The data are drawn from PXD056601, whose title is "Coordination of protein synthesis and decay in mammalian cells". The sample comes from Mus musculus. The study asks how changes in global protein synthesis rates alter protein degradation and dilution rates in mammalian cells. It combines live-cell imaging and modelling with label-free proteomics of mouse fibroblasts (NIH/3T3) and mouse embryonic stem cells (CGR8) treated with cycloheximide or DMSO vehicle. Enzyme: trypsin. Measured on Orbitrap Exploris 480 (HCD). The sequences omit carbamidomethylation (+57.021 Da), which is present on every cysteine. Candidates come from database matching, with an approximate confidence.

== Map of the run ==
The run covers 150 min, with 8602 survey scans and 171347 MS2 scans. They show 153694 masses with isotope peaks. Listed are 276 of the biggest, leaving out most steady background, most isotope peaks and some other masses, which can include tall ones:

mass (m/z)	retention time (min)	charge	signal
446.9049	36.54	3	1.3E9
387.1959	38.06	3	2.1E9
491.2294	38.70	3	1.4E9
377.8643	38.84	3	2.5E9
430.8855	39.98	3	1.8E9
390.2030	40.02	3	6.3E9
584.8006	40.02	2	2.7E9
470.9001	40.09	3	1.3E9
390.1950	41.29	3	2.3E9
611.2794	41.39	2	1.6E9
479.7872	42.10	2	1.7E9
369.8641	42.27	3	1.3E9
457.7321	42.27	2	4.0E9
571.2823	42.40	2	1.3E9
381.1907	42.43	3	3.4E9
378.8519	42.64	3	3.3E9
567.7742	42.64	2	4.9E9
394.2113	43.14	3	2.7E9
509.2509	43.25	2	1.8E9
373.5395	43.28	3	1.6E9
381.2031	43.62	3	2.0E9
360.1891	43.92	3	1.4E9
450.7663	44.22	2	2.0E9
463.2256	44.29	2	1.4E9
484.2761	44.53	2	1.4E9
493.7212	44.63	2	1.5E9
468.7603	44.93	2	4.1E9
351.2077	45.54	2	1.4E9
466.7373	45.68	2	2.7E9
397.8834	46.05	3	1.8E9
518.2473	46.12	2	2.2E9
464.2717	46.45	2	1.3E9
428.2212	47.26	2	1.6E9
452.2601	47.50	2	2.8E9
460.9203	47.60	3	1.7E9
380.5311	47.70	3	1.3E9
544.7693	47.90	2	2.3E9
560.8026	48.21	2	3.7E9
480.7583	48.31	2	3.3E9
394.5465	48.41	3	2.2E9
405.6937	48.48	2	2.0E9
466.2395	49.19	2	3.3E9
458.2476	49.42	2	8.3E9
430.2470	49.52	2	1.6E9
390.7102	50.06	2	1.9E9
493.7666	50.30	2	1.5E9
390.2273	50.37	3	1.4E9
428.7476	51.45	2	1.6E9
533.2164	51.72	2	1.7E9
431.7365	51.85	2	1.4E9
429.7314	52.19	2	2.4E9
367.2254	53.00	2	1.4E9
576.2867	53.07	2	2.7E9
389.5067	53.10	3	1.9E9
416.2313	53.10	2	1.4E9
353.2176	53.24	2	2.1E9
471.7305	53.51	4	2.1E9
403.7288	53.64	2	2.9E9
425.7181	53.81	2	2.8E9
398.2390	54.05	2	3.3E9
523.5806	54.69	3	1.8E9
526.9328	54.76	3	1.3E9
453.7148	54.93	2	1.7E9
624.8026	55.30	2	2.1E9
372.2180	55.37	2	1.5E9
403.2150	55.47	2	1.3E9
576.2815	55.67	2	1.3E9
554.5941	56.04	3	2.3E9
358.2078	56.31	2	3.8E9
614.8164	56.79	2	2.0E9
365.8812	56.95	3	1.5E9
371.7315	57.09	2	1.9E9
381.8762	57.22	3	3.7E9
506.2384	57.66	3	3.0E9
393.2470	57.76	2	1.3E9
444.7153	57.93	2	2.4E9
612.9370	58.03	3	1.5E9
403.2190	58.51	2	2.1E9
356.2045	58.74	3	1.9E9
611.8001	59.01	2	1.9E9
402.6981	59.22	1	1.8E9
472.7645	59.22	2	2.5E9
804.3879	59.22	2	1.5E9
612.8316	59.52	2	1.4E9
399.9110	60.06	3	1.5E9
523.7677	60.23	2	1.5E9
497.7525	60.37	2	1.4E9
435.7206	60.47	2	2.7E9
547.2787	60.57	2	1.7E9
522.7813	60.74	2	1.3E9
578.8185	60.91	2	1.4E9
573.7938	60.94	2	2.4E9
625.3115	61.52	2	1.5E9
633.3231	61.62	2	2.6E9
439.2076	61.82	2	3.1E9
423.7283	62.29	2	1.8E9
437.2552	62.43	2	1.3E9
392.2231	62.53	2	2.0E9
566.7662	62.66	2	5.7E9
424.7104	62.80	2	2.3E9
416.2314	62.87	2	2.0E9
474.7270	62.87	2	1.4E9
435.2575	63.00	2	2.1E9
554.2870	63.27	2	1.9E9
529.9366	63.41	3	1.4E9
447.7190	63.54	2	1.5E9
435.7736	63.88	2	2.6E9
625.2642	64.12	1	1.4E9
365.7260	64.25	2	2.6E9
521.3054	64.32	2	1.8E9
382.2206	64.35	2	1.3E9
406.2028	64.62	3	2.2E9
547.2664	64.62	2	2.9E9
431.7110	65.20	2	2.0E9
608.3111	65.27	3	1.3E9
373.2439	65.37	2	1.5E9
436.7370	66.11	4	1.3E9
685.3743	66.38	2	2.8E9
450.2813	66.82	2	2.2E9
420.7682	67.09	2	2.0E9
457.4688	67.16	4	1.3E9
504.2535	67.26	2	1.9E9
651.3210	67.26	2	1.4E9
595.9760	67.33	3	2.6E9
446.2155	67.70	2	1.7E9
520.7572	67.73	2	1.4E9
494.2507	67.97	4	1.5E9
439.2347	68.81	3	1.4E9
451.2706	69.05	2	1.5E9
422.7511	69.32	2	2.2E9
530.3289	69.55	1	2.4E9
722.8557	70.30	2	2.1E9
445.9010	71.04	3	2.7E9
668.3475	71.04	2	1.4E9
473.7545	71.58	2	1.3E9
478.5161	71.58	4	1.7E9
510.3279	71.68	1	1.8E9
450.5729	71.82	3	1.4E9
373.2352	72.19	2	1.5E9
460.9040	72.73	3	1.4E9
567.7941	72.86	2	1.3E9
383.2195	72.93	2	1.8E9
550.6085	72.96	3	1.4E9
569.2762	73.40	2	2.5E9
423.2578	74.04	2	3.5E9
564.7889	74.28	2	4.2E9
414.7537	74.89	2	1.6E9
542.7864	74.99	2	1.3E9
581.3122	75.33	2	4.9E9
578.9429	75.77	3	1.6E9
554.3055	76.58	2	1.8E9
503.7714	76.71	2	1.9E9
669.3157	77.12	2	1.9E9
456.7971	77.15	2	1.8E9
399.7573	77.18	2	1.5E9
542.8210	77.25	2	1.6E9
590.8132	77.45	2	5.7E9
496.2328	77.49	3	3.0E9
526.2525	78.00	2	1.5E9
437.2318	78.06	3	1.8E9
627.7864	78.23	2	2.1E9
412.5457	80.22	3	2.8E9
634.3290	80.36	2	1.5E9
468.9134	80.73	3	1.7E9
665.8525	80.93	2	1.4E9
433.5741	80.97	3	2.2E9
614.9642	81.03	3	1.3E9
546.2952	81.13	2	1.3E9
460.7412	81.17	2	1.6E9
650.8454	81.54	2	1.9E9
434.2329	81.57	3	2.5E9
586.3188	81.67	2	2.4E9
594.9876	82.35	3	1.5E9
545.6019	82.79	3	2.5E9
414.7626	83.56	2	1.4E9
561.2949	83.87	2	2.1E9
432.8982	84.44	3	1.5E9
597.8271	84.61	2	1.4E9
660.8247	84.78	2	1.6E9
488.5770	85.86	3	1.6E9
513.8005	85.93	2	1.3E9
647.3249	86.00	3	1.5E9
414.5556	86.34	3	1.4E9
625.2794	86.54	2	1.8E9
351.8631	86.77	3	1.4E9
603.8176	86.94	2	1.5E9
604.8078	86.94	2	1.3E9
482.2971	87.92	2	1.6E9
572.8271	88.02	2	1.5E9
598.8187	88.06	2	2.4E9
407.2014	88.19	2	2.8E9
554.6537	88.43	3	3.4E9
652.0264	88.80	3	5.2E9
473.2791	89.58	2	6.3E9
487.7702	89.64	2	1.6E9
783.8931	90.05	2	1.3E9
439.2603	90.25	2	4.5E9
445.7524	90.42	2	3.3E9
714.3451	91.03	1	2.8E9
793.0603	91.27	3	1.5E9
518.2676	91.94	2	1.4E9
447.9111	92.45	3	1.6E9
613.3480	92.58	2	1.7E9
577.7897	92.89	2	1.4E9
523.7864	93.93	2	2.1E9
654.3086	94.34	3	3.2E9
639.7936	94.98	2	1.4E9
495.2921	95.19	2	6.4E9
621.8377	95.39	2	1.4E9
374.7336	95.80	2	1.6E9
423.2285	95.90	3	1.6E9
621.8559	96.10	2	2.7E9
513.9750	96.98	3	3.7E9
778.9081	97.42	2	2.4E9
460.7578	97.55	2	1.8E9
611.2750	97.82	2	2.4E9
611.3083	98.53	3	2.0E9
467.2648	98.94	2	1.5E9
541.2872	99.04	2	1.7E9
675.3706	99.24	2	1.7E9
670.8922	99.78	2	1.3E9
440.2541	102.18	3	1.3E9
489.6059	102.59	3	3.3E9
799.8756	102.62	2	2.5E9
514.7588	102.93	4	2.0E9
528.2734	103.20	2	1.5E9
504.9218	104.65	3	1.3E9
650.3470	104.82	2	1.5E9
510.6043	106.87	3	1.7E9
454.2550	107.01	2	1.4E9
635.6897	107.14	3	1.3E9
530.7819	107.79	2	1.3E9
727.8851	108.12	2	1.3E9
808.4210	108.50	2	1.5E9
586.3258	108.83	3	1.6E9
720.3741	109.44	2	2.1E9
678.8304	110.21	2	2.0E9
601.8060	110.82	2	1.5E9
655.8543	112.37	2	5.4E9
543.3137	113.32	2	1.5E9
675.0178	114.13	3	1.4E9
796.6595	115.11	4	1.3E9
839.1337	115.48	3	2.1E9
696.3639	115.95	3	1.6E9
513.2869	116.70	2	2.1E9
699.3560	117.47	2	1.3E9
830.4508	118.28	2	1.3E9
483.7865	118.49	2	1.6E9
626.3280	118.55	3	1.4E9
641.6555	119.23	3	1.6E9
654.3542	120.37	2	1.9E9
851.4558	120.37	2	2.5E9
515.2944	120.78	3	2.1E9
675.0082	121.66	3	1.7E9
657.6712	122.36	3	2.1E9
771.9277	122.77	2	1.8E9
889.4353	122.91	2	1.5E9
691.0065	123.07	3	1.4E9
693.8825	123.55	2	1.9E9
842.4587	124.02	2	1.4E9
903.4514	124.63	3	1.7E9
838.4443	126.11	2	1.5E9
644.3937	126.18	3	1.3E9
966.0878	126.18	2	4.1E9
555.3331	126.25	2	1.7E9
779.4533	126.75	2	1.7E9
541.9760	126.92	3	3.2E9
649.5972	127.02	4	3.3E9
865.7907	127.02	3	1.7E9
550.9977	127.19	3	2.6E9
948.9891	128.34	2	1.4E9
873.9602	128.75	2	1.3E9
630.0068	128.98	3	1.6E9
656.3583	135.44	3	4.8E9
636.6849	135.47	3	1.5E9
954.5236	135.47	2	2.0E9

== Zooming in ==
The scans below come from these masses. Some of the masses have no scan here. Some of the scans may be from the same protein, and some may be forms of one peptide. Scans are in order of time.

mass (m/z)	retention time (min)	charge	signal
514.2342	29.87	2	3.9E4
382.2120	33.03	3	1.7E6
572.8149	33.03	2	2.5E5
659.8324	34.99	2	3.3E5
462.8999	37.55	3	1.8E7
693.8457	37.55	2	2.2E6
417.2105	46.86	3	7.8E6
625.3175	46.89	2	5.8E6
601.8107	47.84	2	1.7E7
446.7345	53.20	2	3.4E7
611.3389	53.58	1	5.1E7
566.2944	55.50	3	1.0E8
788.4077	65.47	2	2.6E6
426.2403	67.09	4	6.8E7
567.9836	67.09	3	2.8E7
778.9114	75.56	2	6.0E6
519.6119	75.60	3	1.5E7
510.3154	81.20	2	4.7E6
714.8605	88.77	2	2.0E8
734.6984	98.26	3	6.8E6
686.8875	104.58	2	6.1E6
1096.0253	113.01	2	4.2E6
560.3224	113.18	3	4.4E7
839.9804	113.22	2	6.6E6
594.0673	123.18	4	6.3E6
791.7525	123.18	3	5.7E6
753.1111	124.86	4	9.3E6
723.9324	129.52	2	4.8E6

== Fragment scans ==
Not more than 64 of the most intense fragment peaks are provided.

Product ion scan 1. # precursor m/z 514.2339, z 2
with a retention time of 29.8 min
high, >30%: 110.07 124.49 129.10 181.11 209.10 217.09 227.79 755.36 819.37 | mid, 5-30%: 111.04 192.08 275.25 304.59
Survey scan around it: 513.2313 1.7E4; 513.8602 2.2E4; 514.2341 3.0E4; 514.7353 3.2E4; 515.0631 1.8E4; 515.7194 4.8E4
Peptide candidates:
  AHPAM(+15.99)EAER 60%
Annotation: imm H at 110.07 | a(2) at 181.11 | b(2) at 209.10 | y(7)-CH4SO at 755.36 | y(7) at 819.37

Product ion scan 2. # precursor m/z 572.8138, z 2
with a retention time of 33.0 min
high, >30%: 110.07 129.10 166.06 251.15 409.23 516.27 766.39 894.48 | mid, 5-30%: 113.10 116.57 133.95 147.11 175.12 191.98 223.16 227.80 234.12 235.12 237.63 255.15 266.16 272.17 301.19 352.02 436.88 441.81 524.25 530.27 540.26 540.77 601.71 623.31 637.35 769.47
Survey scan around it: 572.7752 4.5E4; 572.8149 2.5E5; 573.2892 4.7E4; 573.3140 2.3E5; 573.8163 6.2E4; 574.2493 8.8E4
Peptide candidates:
  IHKELDHPR 99%
Annotation: imm H at 110.07 | y(1) at 175.12 | a(2) at 223.16 | int(HP) at 235.12 | b(2) at 251.15 | y(2)-NH3 at 255.15 | int(HK) at 266.16 | y(2) at 272.17 | y(3) at 409.23 | y(8) 2+ at 516.27 | y(4) at 524.25 | y(5) at 637.35 | y(6) at 766.39 | y(7) at 894.48

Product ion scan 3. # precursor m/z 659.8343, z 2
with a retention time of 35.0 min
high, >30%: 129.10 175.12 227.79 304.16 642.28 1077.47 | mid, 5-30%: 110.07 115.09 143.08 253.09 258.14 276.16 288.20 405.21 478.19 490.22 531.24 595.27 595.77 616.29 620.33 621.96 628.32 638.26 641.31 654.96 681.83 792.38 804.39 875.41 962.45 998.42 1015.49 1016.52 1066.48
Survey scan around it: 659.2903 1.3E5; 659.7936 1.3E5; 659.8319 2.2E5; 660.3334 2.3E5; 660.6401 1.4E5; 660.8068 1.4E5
Peptide candidates:
  KLDSAAKDADER 99%
Annotation: y(1) at 175.12 | y(2) at 304.16 | y(4) at 490.22 | y(11) 2+ at 595.77 | y(7) at 804.39 | y(8) at 875.41 | y(9) at 962.45 | b(10) at 1015.49 | y(10) at 1077.47

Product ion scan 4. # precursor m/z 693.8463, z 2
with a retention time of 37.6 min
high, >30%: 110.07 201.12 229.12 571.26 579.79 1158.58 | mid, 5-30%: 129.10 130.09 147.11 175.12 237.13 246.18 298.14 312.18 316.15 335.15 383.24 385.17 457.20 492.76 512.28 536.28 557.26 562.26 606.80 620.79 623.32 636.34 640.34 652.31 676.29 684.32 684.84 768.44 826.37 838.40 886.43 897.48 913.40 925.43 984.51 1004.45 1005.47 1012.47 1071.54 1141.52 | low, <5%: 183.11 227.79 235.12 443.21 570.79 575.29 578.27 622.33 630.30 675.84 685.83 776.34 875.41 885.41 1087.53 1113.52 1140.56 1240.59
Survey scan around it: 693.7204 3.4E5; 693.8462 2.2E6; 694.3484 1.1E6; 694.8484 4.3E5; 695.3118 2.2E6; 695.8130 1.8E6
Peptide candidates:
  DLSSSEKQEHVK 99%
Annotation: imm H at 110.07 | y(1)-H2O at 129.10 | y(1)-NH3 at 130.09 | y(1) at 147.11 | a(2) at 201.12 | b(2) at 229.12 | int(HV) at 237.13 | y(2) at 246.18 | b(3)-H2O at 298.14 | b(3) at 316.15 | y(3) at 383.24 | b(4)-H2O at 385.17 | y(8) 2+ at 492.76 | y(4) at 512.28 | y(9) 2+ at 536.28 | b(10)-H2O 2+ at 562.26 | y(10)-H2O 2+ at 570.79 | b(10) 2+ at 571.26 | y(10) 2+ at 579.79 | b(11) 2+ at 620.79 | y(5)-H2O at 622.33 | y(5)-NH3 at 623.32 | y(11) 2+ at 636.34 | y(5) at 640.34 | parent-H2O 2+ at 684.84 | y(6) at 768.44 | b(8) at 875.41 | y(7) at 897.48 | y(8) at 984.51 | b(9) at 1004.45 | y(9) at 1071.54 | a(10) at 1113.52 | y(10)-H2O at 1140.56 | b(10) at 1141.52 | y(10) at 1158.58 | b(11) at 1240.59

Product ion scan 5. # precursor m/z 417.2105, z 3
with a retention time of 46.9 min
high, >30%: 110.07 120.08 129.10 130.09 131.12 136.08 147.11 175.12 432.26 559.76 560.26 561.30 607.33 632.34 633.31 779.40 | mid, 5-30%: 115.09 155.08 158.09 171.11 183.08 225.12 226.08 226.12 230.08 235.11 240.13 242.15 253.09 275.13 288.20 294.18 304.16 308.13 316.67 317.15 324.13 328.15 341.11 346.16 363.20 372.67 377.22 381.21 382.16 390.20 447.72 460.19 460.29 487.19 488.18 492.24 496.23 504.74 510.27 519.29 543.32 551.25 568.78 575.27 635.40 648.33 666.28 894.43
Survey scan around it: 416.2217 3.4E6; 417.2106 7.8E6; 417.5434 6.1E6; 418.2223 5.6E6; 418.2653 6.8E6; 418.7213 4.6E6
Peptide candidates:
  LQNDFAEKER 99%
Annotation: imm F at 120.08 | y(1)-NH3 at 158.09 | y(1) at 175.12 | b(2)-NH3 at 225.12 | int(ND) at 230.08 | b(2) at 242.15 | y(2) at 304.16 | y(5) 2+ at 316.67 | y(6) 2+ at 390.20 | y(3) at 432.26 | y(7) 2+ at 447.72 | y(8)-NH3 2+ at 496.23 | y(8) 2+ at 504.74 | y(9)-H2O 2+ at 559.76 | y(9)-NH3 2+ at 560.26 | y(4) at 561.30 | y(9) 2+ at 568.78 | y(5) at 632.34 | y(6) at 779.40 | y(7) at 894.43

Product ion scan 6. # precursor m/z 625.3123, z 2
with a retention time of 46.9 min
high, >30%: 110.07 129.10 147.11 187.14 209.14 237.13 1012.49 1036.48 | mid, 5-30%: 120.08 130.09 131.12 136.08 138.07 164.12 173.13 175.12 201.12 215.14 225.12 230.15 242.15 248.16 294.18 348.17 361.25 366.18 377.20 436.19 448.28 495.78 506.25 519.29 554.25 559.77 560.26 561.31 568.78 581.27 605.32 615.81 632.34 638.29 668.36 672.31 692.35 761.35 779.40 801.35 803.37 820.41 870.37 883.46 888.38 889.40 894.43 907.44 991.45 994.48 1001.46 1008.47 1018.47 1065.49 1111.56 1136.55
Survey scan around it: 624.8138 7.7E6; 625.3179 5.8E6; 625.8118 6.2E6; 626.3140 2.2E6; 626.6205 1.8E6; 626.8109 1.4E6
The same neutral mass as scan 5, in a different charge state and at about the same time. The peaks in common include scan 5's b(2), y(1), y(5), y(6) and y(7).
Peptide candidates:
  LQNDFAEKER 90%
Annotation: imm F at 120.08 | y(1) at 175.12 | b(2)-NH3 at 225.12 | b(2) at 242.15 | y(9)-H2O 2+ at 559.77 | y(9)-NH3 2+ at 560.26 | y(5) at 632.34 | y(6) at 779.40 | y(7) at 894.43 | y(8)-NH3 at 991.45 | y(8) at 1008.47
Likely co-fragmented peptide: HVESQGYSLTK (2+, m/z 624.81): y(1) at 147.11 | b(2) at 237.13 | y(2) at 248.16 | y(3) at 361.25 | b(3) at 366.18 | y(4) at 448.28 | b(5) at 581.27 | b(6) at 638.29 | y(6) at 668.36 | b(7) at 801.35 | y(8) at 883.46 | b(8) at 888.38 | y(9) at 1012.49 | y(10) at 1111.56

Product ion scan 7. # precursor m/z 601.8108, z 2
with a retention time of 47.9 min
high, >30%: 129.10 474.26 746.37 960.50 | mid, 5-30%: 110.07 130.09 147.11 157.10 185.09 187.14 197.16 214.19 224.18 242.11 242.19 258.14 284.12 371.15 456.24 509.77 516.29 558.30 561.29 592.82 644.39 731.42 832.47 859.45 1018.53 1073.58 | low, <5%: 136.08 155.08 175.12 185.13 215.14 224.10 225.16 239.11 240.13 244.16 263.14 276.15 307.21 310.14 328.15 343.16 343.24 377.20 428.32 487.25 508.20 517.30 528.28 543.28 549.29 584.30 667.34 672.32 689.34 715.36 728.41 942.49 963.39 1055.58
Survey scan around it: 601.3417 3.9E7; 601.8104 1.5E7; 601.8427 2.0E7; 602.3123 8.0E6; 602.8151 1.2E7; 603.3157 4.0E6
Peptide candidates: not identified
Several fragments fit a peptide of similar m/z: KITIGQSPTEK (2+, m/z 601.34): y(1) at 147.11 | b(2) at 242.19 | y(2) at 276.15 | y(3) at 377.20 | y(4) at 474.26 | y(5) at 561.29 | y(6) at 689.34 | y(7) at 746.37 | y(8) at 859.45 | y(9) at 960.50 | b(10) at 1055.58 | y(10) at 1073.58

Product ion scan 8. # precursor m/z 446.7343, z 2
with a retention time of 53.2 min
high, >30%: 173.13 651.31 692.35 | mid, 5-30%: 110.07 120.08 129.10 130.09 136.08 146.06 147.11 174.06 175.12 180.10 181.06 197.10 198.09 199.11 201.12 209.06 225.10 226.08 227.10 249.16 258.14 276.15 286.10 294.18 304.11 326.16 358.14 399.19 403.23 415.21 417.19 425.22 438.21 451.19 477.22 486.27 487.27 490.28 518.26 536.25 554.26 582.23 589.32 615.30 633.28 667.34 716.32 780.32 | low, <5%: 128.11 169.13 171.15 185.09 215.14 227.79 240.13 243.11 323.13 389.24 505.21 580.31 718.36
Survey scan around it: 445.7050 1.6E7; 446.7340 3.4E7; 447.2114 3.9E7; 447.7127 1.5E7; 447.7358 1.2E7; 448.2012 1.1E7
Peptide candidates:
  SLSDTIEK 95%
  SISDTIEK 5%
Mass alone cannot separate the I and L versions.
Annotation for the first candidate: y(1)-H2O at 129.10 | y(1)-NH3 at 130.09 | y(1) at 147.11 | a(2) at 173.13 | b(2) at 201.12 | y(2)-H2O at 258.14 | y(2) at 276.15 | int(SDT-H2O) at 286.10 | int(SDT) at 304.11 | y(3) at 389.24 | y(4) at 490.28 | y(6) at 692.35

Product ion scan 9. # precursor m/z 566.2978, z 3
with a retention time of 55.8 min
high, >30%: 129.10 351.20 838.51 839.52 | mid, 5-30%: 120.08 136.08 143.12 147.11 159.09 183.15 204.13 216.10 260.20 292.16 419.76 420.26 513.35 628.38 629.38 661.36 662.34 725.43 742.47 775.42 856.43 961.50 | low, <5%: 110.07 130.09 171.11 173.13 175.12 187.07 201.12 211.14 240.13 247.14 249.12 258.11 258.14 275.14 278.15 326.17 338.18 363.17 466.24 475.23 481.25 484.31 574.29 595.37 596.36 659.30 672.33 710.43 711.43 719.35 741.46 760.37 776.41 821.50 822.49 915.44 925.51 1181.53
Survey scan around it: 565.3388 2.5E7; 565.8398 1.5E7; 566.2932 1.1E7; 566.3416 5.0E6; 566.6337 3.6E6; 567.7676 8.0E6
Peptide candidates:
  KQSEADLAEPRPDLK 90%
Annotation: b(2)-H2O 2+ at 120.08 | y(1)-H2O at 129.10 | y(1)-NH3 at 130.09 | y(1) at 147.11 | b(2)-NH3 at 240.13 | y(2) at 260.20 | y(5) at 628.38 | b(6) at 659.30 | b(13) 2+ at 719.35 | y(6) at 725.43 | y(8) at 925.51

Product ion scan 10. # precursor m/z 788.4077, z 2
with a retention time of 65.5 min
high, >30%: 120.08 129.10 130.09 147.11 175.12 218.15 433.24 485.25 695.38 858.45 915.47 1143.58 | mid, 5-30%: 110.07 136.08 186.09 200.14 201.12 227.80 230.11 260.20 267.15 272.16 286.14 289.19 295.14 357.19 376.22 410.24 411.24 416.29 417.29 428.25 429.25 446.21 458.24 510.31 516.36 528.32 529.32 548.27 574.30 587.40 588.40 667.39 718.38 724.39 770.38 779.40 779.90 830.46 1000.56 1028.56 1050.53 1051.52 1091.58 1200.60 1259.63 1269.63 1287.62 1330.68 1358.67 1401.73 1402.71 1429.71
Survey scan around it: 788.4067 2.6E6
Peptide candidates:
  RAEQPLYGLDGSAAK 99%
Annotation: y(1)-H2O at 129.10 | y(1)-NH3 at 130.09 | imm Y at 136.08 | y(1) at 147.11 | y(2)-H2O at 200.14 | y(2)-NH3 at 201.12 | y(2) at 218.15 | int(SAA) at 230.11 | y(3)-NH3 at 272.16 | int(GLD) at 286.14 | y(3) at 289.19 | b(3) at 357.19 | y(4) at 376.22 | y(5) at 433.24 | b(8) 2+ at 458.24 | b(4) at 485.25 | y(6) at 548.27 | a(6) at 667.39 | b(6) at 695.38 | y(8) at 718.38 | parent-H2O 2+ at 779.40 | parent-NH3 2+ at 779.90 | a(7) at 830.46 | b(7) at 858.45 | b(8) at 915.47 | a(9) at 1000.56 | b(9) at 1028.56 | y(11) at 1091.58 | b(10) at 1143.58 | b(11) at 1200.60 | a(12) at 1259.63 | b(12)-H2O at 1269.63 | b(12) at 1287.62 | a(13) at 1330.68 | b(13) at 1358.67 | b(14) at 1429.71

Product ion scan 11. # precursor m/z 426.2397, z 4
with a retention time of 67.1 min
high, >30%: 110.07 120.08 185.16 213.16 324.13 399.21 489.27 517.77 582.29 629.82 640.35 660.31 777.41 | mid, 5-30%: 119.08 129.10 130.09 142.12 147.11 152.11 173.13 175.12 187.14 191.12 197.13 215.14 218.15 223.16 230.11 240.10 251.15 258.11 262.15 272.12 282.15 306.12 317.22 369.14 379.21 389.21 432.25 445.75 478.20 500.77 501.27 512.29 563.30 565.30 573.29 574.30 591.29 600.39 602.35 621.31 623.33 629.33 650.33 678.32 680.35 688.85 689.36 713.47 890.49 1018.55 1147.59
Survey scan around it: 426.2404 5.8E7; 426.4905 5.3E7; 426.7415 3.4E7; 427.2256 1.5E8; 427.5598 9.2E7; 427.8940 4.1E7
Peptide candidates:
  LVLTQEQLHQLHSR 99%
Annotation: imm H at 110.07 | y(1) at 175.12 | a(2) at 185.16 | int(LT-CO) at 187.14 | int(LT-H2O) at 197.13 | b(2) at 213.16 | int(LT) at 215.14 | int(LH-CO) at 223.16 | int(TQ) at 230.11 | int(QE-H2O) at 240.10 | int(LH) at 251.15 | int(QE) at 258.11 | y(2) at 262.15 | int(QLH) at 379.21 | y(6) 2+ at 389.21 | y(3) at 399.21 | y(7) 2+ at 445.75 | y(8)-H2O 2+ at 500.77 | y(8)-NH3 2+ at 501.27 | y(4) at 512.29 | y(9)-H2O 2+ at 565.30 | y(9) 2+ at 574.30 | y(5)-NH3 at 623.33 | y(10)-H2O 2+ at 629.33 | y(10)-NH3 2+ at 629.82 | y(5) at 640.35 | y(11)-NH3 2+ at 680.35 | y(11) 2+ at 688.85 | y(6) at 777.41 | y(7) at 890.49 | y(8) at 1018.55 | y(9) at 1147.59
Likely co-fragmented peptide: GEHPGLSIGDVAK (3+, m/z 427.23): y(1) at 147.11 | y(2) at 218.15 | y(3) at 317.22 | b(3) at 324.13 | y(4) at 432.25 | b(5) at 478.20 | y(5) at 489.27 | b(6) at 591.29 | y(6) at 602.35 | b(7) at 678.32

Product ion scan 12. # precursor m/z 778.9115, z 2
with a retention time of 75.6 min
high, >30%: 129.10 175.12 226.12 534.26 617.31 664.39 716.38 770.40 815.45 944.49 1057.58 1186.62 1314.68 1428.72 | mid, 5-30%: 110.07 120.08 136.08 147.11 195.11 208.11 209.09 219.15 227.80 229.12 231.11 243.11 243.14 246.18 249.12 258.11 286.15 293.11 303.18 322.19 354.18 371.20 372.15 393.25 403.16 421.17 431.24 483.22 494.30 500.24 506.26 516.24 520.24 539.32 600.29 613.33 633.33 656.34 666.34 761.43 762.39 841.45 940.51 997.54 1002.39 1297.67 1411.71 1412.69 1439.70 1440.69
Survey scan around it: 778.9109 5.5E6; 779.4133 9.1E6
Peptide candidates:
  KNQELEVVWQQR 99%
Annotation: y(1) at 175.12 | b(2)-NH3 at 226.12 | int(EV) at 229.12 | int(NQ) at 243.11 | b(2) at 243.14 | int(QE) at 258.11 | y(2)-NH3 at 286.15 | y(2) at 303.18 | b(3)-NH3 at 354.18 | b(3) at 371.20 | y(3) at 431.24 | b(4)-NH3 at 483.22 | y(4)-NH3 at 600.29 | b(5) at 613.33 | y(4) at 617.31 | y(5) at 716.38 | parent-NH3 2+ at 770.40 | y(6) at 815.45 | b(8) at 940.51 | y(7) at 944.49 | y(8) at 1057.58 | y(9) at 1186.62 | y(10) at 1314.68 | y(11) at 1428.72

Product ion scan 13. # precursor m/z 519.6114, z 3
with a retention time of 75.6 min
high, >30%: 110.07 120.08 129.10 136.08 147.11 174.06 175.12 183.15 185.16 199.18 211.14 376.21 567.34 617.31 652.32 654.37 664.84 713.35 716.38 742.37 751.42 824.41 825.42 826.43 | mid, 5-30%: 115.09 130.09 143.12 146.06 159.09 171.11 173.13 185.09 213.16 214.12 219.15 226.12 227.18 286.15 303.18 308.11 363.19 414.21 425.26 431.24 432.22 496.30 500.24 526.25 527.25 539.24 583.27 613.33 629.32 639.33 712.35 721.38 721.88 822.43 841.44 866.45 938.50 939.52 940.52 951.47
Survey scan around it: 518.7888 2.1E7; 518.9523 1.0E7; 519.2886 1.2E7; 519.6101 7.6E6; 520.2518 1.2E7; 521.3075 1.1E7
The same neutral mass as scan 12, in a different charge state and at about the same time. Recurring here: scan 12's b(5), y(1), y(2), y(3), y(4) and y(5).
Peptide candidates:
  KNQELEVVWQQR 99%
Annotation: imm W at 159.09 | y(1) at 175.12 | b(2)-NH3 at 226.12 | y(2)-NH3 at 286.15 | y(2) at 303.18 | y(3)-NH3 at 414.21 | y(3) at 431.24 | b(4) at 500.24 | b(5) at 613.33 | y(4) at 617.31 | y(5) at 716.38 | b(6) at 742.37 | b(7)-NH3 at 824.41 | b(7) at 841.44

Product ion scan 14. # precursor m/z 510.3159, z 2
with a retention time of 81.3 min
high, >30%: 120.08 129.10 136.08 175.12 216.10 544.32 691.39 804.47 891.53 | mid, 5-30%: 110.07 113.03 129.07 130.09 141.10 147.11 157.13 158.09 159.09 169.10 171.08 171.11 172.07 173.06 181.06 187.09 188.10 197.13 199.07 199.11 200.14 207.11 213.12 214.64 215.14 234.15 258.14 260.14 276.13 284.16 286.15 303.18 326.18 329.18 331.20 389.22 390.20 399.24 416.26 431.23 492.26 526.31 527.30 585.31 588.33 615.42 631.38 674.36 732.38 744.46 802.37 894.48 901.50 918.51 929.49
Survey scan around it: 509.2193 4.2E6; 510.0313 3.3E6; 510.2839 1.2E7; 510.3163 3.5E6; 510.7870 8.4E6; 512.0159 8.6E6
Peptide candidates:
  KFETLLLR 98%
Annotation: imm F at 120.08 | y(1)-NH3 at 158.09 | y(1) at 175.12 | y(5) at 615.42 | y(6) at 744.46 | y(7) at 891.53
Likely co-fragmented peptide: TNIFQIQR (2+, m/z 510.28): b(2) at 216.10 | y(2) at 303.18 | b(3) at 329.18 | y(3) at 416.26 | y(4) at 544.32 | y(5) at 691.39 | y(6) at 804.47 | y(7) at 918.51

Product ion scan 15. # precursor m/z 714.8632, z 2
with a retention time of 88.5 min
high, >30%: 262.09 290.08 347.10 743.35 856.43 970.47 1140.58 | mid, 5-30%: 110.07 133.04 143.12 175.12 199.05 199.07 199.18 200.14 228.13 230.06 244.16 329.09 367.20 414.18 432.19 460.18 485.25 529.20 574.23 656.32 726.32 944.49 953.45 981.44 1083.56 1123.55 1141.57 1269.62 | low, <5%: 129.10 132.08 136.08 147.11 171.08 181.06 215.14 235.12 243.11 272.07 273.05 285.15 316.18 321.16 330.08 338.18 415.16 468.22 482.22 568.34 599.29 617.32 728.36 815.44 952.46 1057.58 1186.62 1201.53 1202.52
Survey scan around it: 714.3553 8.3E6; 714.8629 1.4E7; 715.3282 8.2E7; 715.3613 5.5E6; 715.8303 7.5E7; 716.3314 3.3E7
Relative to scan 12, the neutral mass is about 128.10 Da lighter. The peaks in common include scan 12's y(1), y(6), y(7), y(8) and y(9). Moved by the same mass: scan 12's b(3) to 243.11 (b(2) here).
Peptide candidates:
  NQELEVVWQQR 90%
Annotation: y(1) at 175.12 | b(2) at 243.11 | y(6) at 815.44 | y(7) at 944.49 | y(8) at 1057.58 | y(9) at 1186.62
Likely co-fragmented peptide: CEGINISGNFYR (2+, m/z 715.33): b(2) at 290.08 | y(2) at 338.18 | b(3) at 347.10 | b(4) at 460.18 | y(3) at 485.25 | b(5) at 574.23 | y(4) at 599.29 | y(5) at 656.32 | y(6) at 743.35 | y(7) at 856.43 | y(8) at 970.47 | y(9) at 1083.56 | y(10) at 1140.58 | y(11) at 1269.62

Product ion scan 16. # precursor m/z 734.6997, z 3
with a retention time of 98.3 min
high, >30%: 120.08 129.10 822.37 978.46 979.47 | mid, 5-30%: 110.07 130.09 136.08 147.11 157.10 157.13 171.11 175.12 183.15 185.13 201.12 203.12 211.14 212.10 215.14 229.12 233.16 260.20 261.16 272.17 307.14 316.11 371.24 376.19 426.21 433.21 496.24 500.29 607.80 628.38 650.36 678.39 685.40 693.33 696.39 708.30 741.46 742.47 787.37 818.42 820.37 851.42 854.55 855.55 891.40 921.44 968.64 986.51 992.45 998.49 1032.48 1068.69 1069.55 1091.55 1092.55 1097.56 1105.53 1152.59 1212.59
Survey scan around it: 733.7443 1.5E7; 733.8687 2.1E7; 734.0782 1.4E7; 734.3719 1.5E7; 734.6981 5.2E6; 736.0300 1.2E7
Peptide candidates:
  HQVMINQFVLTAGCAADQAK 90%
Annotation: imm H at 110.07 | imm F at 120.08 | y(1)-H2O at 129.10 | y(1)-NH3 at 130.09 | y(1) at 147.11 | y(2)-NH3 at 201.12 | b(7) 2+ at 426.21 | b(4) at 496.24 | y(8) at 820.37 | b(7) at 851.42 | y(9) at 891.40 | y(10) at 992.45 | b(8) at 998.49 | b(9) at 1097.56 | y(11) at 1105.53
Likely co-fragmented peptide: IPEHDLDPNVTIILKEPVR (3+, m/z 733.41): y(1) at 175.12 | b(2) at 211.14 | y(3) at 371.24 | y(4) at 500.29 | y(5) at 628.38 | y(6) at 741.46 | y(7) at 854.55

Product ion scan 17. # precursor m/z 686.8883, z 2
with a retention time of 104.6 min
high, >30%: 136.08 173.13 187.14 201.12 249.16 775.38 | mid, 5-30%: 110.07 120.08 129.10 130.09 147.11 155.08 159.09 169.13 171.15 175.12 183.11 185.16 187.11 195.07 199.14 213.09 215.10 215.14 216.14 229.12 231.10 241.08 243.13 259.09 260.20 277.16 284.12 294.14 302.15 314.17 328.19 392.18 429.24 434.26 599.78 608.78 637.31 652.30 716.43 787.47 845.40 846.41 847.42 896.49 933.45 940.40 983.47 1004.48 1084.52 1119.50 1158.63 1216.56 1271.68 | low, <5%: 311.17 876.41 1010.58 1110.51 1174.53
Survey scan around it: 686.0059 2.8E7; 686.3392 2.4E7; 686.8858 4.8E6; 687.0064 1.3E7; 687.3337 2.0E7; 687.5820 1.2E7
Peptide candidates:
  TIEELATQLNLK 90%
Annotation: y(1)-H2O at 129.10 | y(1)-NH3 at 130.09 | y(1) at 147.11 | a(2) at 187.14 | b(2) at 215.14 | y(2) at 260.20 | y(6) at 716.43 | y(7) at 787.47 | y(10) at 1158.63

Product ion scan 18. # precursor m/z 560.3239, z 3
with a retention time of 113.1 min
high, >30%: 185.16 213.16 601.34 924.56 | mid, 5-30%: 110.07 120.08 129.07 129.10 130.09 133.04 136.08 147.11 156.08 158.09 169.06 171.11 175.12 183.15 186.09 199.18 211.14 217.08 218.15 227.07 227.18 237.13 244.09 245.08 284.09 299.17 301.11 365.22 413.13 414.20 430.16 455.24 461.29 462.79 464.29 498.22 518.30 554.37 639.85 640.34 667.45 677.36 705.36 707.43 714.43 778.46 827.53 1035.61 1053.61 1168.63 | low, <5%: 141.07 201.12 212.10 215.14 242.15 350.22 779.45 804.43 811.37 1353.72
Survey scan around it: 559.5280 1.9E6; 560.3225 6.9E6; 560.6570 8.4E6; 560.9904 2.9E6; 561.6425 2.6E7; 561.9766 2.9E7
Peptide candidates:
  VLLGQDEPLIHVFAK 99%
Annotation: imm H at 110.07 | imm F at 120.08 | y(1)-H2O at 129.10 | y(1)-NH3 at 130.09 | y(1) at 147.11 | int(GQ-CO) at 158.09 | int(LG) at 171.11 | int(PL-CO) at 183.15 | a(2) at 185.16 | int(GQ) at 186.09 | int(LL-CO) at 199.18 | y(2)-NH3 at 201.12 | int(PL) at 211.14 | b(2) at 213.16 | int(DE-CO) at 217.08 | y(2) at 218.15 | int(DE-H2O) at 227.07 | int(LL) at 227.18 | int(HV) at 237.13 | int(QD) at 244.09 | int(DE) at 245.08 | int(LGQ) at 299.17 | int(GQD) at 301.11 | int(IHV) at 350.22 | y(3) at 365.22 | int(LGQD) at 414.20 | int(GQDE) at 430.16 | int(HVFA) at 455.24 | int(PLIH) at 461.29 | y(8) 2+ at 462.79 | y(4) at 464.29 | y(9)-H2O 2+ at 518.30 | y(5) at 601.34 | y(11)-H2O 2+ at 639.85 | y(11)-NH3 2+ at 640.34 | y(12) 2+ at 677.36 | int(PLIHVF) at 707.43 | y(6) at 714.43 | y(8) at 924.56 | y(9) at 1053.61 | y(10) at 1168.63 | y(12) at 1353.72

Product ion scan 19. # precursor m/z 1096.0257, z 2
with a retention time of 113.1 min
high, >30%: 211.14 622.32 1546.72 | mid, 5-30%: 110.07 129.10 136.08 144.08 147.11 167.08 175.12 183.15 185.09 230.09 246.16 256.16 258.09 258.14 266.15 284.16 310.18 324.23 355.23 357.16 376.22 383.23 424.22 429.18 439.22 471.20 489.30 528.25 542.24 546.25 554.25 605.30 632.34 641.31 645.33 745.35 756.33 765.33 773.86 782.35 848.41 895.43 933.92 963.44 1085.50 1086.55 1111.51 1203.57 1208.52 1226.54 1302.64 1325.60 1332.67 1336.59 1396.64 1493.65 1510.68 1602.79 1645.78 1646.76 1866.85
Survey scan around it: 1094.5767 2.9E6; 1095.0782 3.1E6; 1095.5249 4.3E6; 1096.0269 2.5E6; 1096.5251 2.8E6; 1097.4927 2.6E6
Peptide candidates:
  FDPSVVPLQNMDTDSLGEAR 90%
Annotation: y(1) at 175.12 | y(2) at 246.16 | int(PSV-H2O) at 266.15 | int(PSV) at 284.16 | int(PSVV) at 383.23 | b(4)-H2O at 429.18 | b(5)-H2O at 528.25 | b(5) at 546.25 | y(6) at 632.34 | b(6) at 645.33 | y(14) 2+ at 773.86 | y(8) at 848.41 | y(9) at 963.44 | y(11) at 1208.52 | y(12) at 1336.59 | y(14) at 1546.72 | y(15) at 1645.78 | b(15) at 1646.76
Likely co-fragmented peptide: IPIPCVNAVDSELCPTNYK (2+, m/z 1095.53): y(1) at 147.11 | b(2) at 211.14 | y(2) at 310.18 | b(3) at 324.23 | y(3) at 424.22 | y(5) at 622.32 | y(6) at 782.35 | y(9) at 1111.51 | y(10) at 1226.54 | y(11) at 1325.60 | y(12) at 1396.64 | y(13) at 1510.68 | y(16) at 1866.85

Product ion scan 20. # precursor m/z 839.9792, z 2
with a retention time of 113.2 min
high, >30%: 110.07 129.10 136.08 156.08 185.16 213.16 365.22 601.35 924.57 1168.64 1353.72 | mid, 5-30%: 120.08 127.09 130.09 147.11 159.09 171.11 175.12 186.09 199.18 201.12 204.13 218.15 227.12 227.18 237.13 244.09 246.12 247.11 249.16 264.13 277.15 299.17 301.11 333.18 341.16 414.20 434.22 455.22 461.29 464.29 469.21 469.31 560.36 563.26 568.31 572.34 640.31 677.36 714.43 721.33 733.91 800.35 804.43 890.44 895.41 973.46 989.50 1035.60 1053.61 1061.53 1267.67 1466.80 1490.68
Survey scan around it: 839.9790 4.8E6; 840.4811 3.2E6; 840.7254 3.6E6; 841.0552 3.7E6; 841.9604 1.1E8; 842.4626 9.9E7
The same neutral mass as scan 18, at another charge and at about the same time. Shared peaks include scan 18's y(4), y(5), y(6), y(8), y(9), y(10), y(12) and y(12) 2+.
Peptide candidates:
  VLLGQDEPLIHVFAK 99%
Annotation: imm H at 110.07 | imm F at 120.08 | y(1)-H2O at 129.10 | y(1)-NH3 at 130.09 | y(1) at 147.11 | int(LG) at 171.11 | a(2) at 185.16 | int(GQ) at 186.09 | int(LL-CO) at 199.18 | y(2)-NH3 at 201.12 | b(2) at 213.16 | y(2) at 218.15 | int(LL) at 227.18 | int(HV) at 237.13 | int(QD) at 244.09 | int(GQD) at 301.11 | y(3) at 365.22 | int(LGQD) at 414.20 | int(PLIH) at 461.29 | y(4) at 464.29 | int(PLIHV) at 560.36 | y(5) at 601.35 | y(12) 2+ at 677.36 | y(6) at 714.43 | y(13) 2+ at 733.91 | y(8) at 924.57 | y(9)-H2O at 1035.60 | y(9) at 1053.61 | y(10) at 1168.64 | y(12) at 1353.72 | y(13) at 1466.80

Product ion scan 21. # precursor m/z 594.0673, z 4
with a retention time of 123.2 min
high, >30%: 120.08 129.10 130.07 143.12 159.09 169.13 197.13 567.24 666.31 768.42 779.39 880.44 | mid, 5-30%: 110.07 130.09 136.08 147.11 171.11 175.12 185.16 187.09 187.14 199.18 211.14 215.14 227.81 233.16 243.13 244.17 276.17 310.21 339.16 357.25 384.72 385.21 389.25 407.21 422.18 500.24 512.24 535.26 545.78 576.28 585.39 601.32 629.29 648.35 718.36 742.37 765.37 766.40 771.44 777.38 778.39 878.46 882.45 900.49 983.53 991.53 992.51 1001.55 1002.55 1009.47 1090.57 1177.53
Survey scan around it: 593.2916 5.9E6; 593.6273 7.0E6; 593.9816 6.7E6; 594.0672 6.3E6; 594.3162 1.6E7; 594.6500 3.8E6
Peptide candidates:
  ERVDELTTDLEILKAEIEEK 90%
Annotation: y(1)-H2O at 129.10 | y(2)-NH3 2+ at 130.07 | y(1)-NH3 at 130.09 | y(1) at 147.11 | b(3) at 385.21 | b(4) at 500.24 | b(5) at 629.29 | y(6) at 718.36 | b(6) at 742.37

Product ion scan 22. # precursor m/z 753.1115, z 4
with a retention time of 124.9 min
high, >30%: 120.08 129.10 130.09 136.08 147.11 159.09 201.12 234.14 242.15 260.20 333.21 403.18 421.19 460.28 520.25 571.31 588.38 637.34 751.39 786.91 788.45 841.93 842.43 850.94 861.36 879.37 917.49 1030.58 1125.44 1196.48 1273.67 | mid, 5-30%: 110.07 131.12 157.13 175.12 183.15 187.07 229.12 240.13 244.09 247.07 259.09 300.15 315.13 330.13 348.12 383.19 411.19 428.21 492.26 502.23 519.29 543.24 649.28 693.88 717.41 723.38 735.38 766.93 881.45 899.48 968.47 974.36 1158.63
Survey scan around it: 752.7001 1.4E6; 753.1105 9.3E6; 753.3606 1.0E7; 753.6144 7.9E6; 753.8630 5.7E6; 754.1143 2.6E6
Peptide candidates:
  EKDFEETMDALQADIDQLEAEKAELK 99%
Annotation: imm F at 120.08 | y(1)-H2O at 129.10 | y(1)-NH3 at 130.09 | y(1) at 147.11 | int(DA) at 187.07 | int(DI-CO) at 201.12 | int(DI) at 229.12 | b(2)-H2O at 240.13 | int(LQ) at 242.15 | int(DQ) at 244.09 | int(MD) at 247.07 | int(EE) at 259.09 | y(2) at 260.20 | int(DAL) at 300.15 | int(QAD) at 315.13 | int(EAE) at 330.13 | int(TMD) at 348.12 | int(DALQ) at 428.21 | y(4) at 460.28 | b(4)-H2O at 502.23 | y(10)-NH3 2+ at 571.31 | y(5) at 588.38 | y(11) 2+ at 637.34 | b(5) at 649.28 | y(12) 2+ at 693.88 | y(6) at 717.41 | y(13) 2+ at 751.39 | y(14) 2+ at 786.91 | y(7) at 788.45 | y(15)-H2O 2+ at 841.93 | y(15)-NH3 2+ at 842.43 | y(15) 2+ at 850.94 | b(7)-H2O at 861.36 | b(7) at 879.37 | y(8)-H2O at 899.48 | y(8) at 917.49 | y(9) at 1030.58 | b(9) at 1125.44 | y(10) at 1158.63 | b(10) at 1196.48 | y(11) at 1273.67

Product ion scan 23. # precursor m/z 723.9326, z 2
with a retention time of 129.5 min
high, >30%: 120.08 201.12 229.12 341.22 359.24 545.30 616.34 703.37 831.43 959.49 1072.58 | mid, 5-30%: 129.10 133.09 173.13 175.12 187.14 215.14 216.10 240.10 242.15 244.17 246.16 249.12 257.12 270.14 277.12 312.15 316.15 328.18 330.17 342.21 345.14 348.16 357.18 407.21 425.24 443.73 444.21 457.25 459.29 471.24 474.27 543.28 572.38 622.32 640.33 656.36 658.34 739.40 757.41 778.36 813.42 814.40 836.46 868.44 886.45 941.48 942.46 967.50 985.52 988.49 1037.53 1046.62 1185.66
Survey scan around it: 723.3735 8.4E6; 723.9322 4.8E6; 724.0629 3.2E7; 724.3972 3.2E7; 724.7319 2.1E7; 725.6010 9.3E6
Peptide candidates:
  LSSLDVFIIGAIAK 90%
Annotation: imm F at 120.08 | y(1)-H2O at 129.10 | a(2) at 173.13 | b(2) at 201.12 | b(3)-H2O at 270.14 | y(5) at 459.29 | y(6) at 572.38 | y(10) at 1046.62
Likely co-fragmented peptide: VETLSQVEVILQQSAADIAR (3+, m/z 724.06): y(1) at 175.12 | b(2) at 229.12 | y(2) at 246.16 | b(3) at 330.17 | y(3) at 359.24 | y(4) at 474.27 | y(5) at 545.30 | y(6) at 616.34 | b(6) at 658.34 | y(7) at 703.37 | b(7) at 757.41 | y(8) at 831.43 | b(8) at 886.45 | y(9) at 959.49 | b(9) at 985.52 | y(10) at 1072.58 | y(11) at 1185.66

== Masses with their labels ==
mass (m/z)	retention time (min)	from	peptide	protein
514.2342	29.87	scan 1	AHPAM(+15.99)EAER (uncertain)	Ubald1, if the peptide is right
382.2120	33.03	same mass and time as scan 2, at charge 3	IHKELDHPR	Tlk2 (or a close relative)
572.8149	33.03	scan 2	IHKELDHPR	Tlk2 (or a close relative)
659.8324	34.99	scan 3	KLDSAAKDADER	Dctn1
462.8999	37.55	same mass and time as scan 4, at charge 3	DLSSSEKQEHVK	Dctn1
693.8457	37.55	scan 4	DLSSSEKQEHVK	Dctn1
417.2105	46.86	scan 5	LQNDFAEKER	Cux1
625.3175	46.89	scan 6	LQNDFAEKER	Cux1
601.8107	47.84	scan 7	unknown	-
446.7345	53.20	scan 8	SLSDTIEK	Dctn1
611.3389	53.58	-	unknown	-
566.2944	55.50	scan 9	KQSEADLAEPRPDLK	Layn
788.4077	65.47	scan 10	RAEQPLYGLDGSAAK	Tlk2
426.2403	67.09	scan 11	LVLTQEQLHQLHSR	Dctn1
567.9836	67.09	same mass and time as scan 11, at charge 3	LVLTQEQLHQLHSR	Dctn1
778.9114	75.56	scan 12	KNQELEVVWQQR	a variant or close relative of Dctn1
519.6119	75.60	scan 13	KNQELEVVWQQR	a variant or close relative of Dctn1
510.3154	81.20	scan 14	KFETLLLR	Nsun6
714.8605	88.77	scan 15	NQELEVVWQQR	a variant or close relative of Dctn1
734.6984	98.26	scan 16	HQVMINQFVLTAGCAADQAK	Ubald1
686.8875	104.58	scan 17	TIEELATQLNLK	Cux1
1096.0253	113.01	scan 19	FDPSVVPLQNMDTDSLGEAR	Nsun6
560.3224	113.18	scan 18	VLLGQDEPLIHVFAK	Psmg3
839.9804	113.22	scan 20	VLLGQDEPLIHVFAK	Psmg3
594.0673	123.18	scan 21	ERVDELTTDLEILKAEIEEK	Dctn1
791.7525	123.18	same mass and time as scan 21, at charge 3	ERVDELTTDLEILKAEIEEK	Dctn1
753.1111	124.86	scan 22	EKDFEETMDALQADIDQLEAEKAELK	Dctn1
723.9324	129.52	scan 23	LSSLDVFIIGAIAK	Slc25a17

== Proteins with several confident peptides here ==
- Scans 2 and 10: 2 peptides of Serine/threonine-protein kinase tousled-like 2 (Tlk2, O55047). These scans cover residues 91-105 and 463-471 of its 718 residues. 1 of the peptides could also come from a close relative.
- Scans 3, 4, 8, 11, 12, 13, 15, 21 and 22: 8 peptides of Dynactin subunit 1 (Dctn1, O08788) or of its close relatives.
- Scans 5, 6 and 17: 2 peptides of Homeobox protein cut-like 1 (Cux1, P53564). These scans cover residues 168-177 and 1268-1279 of its 1515 residues.
- Scans 14 and 19: 2 peptides of tRNA (cytosine(72)-C(5))-methyltransferase NSUN6 (Nsun6, Q7TS68). These scans cover residues 38-45 and 424-443 of its 476 residues.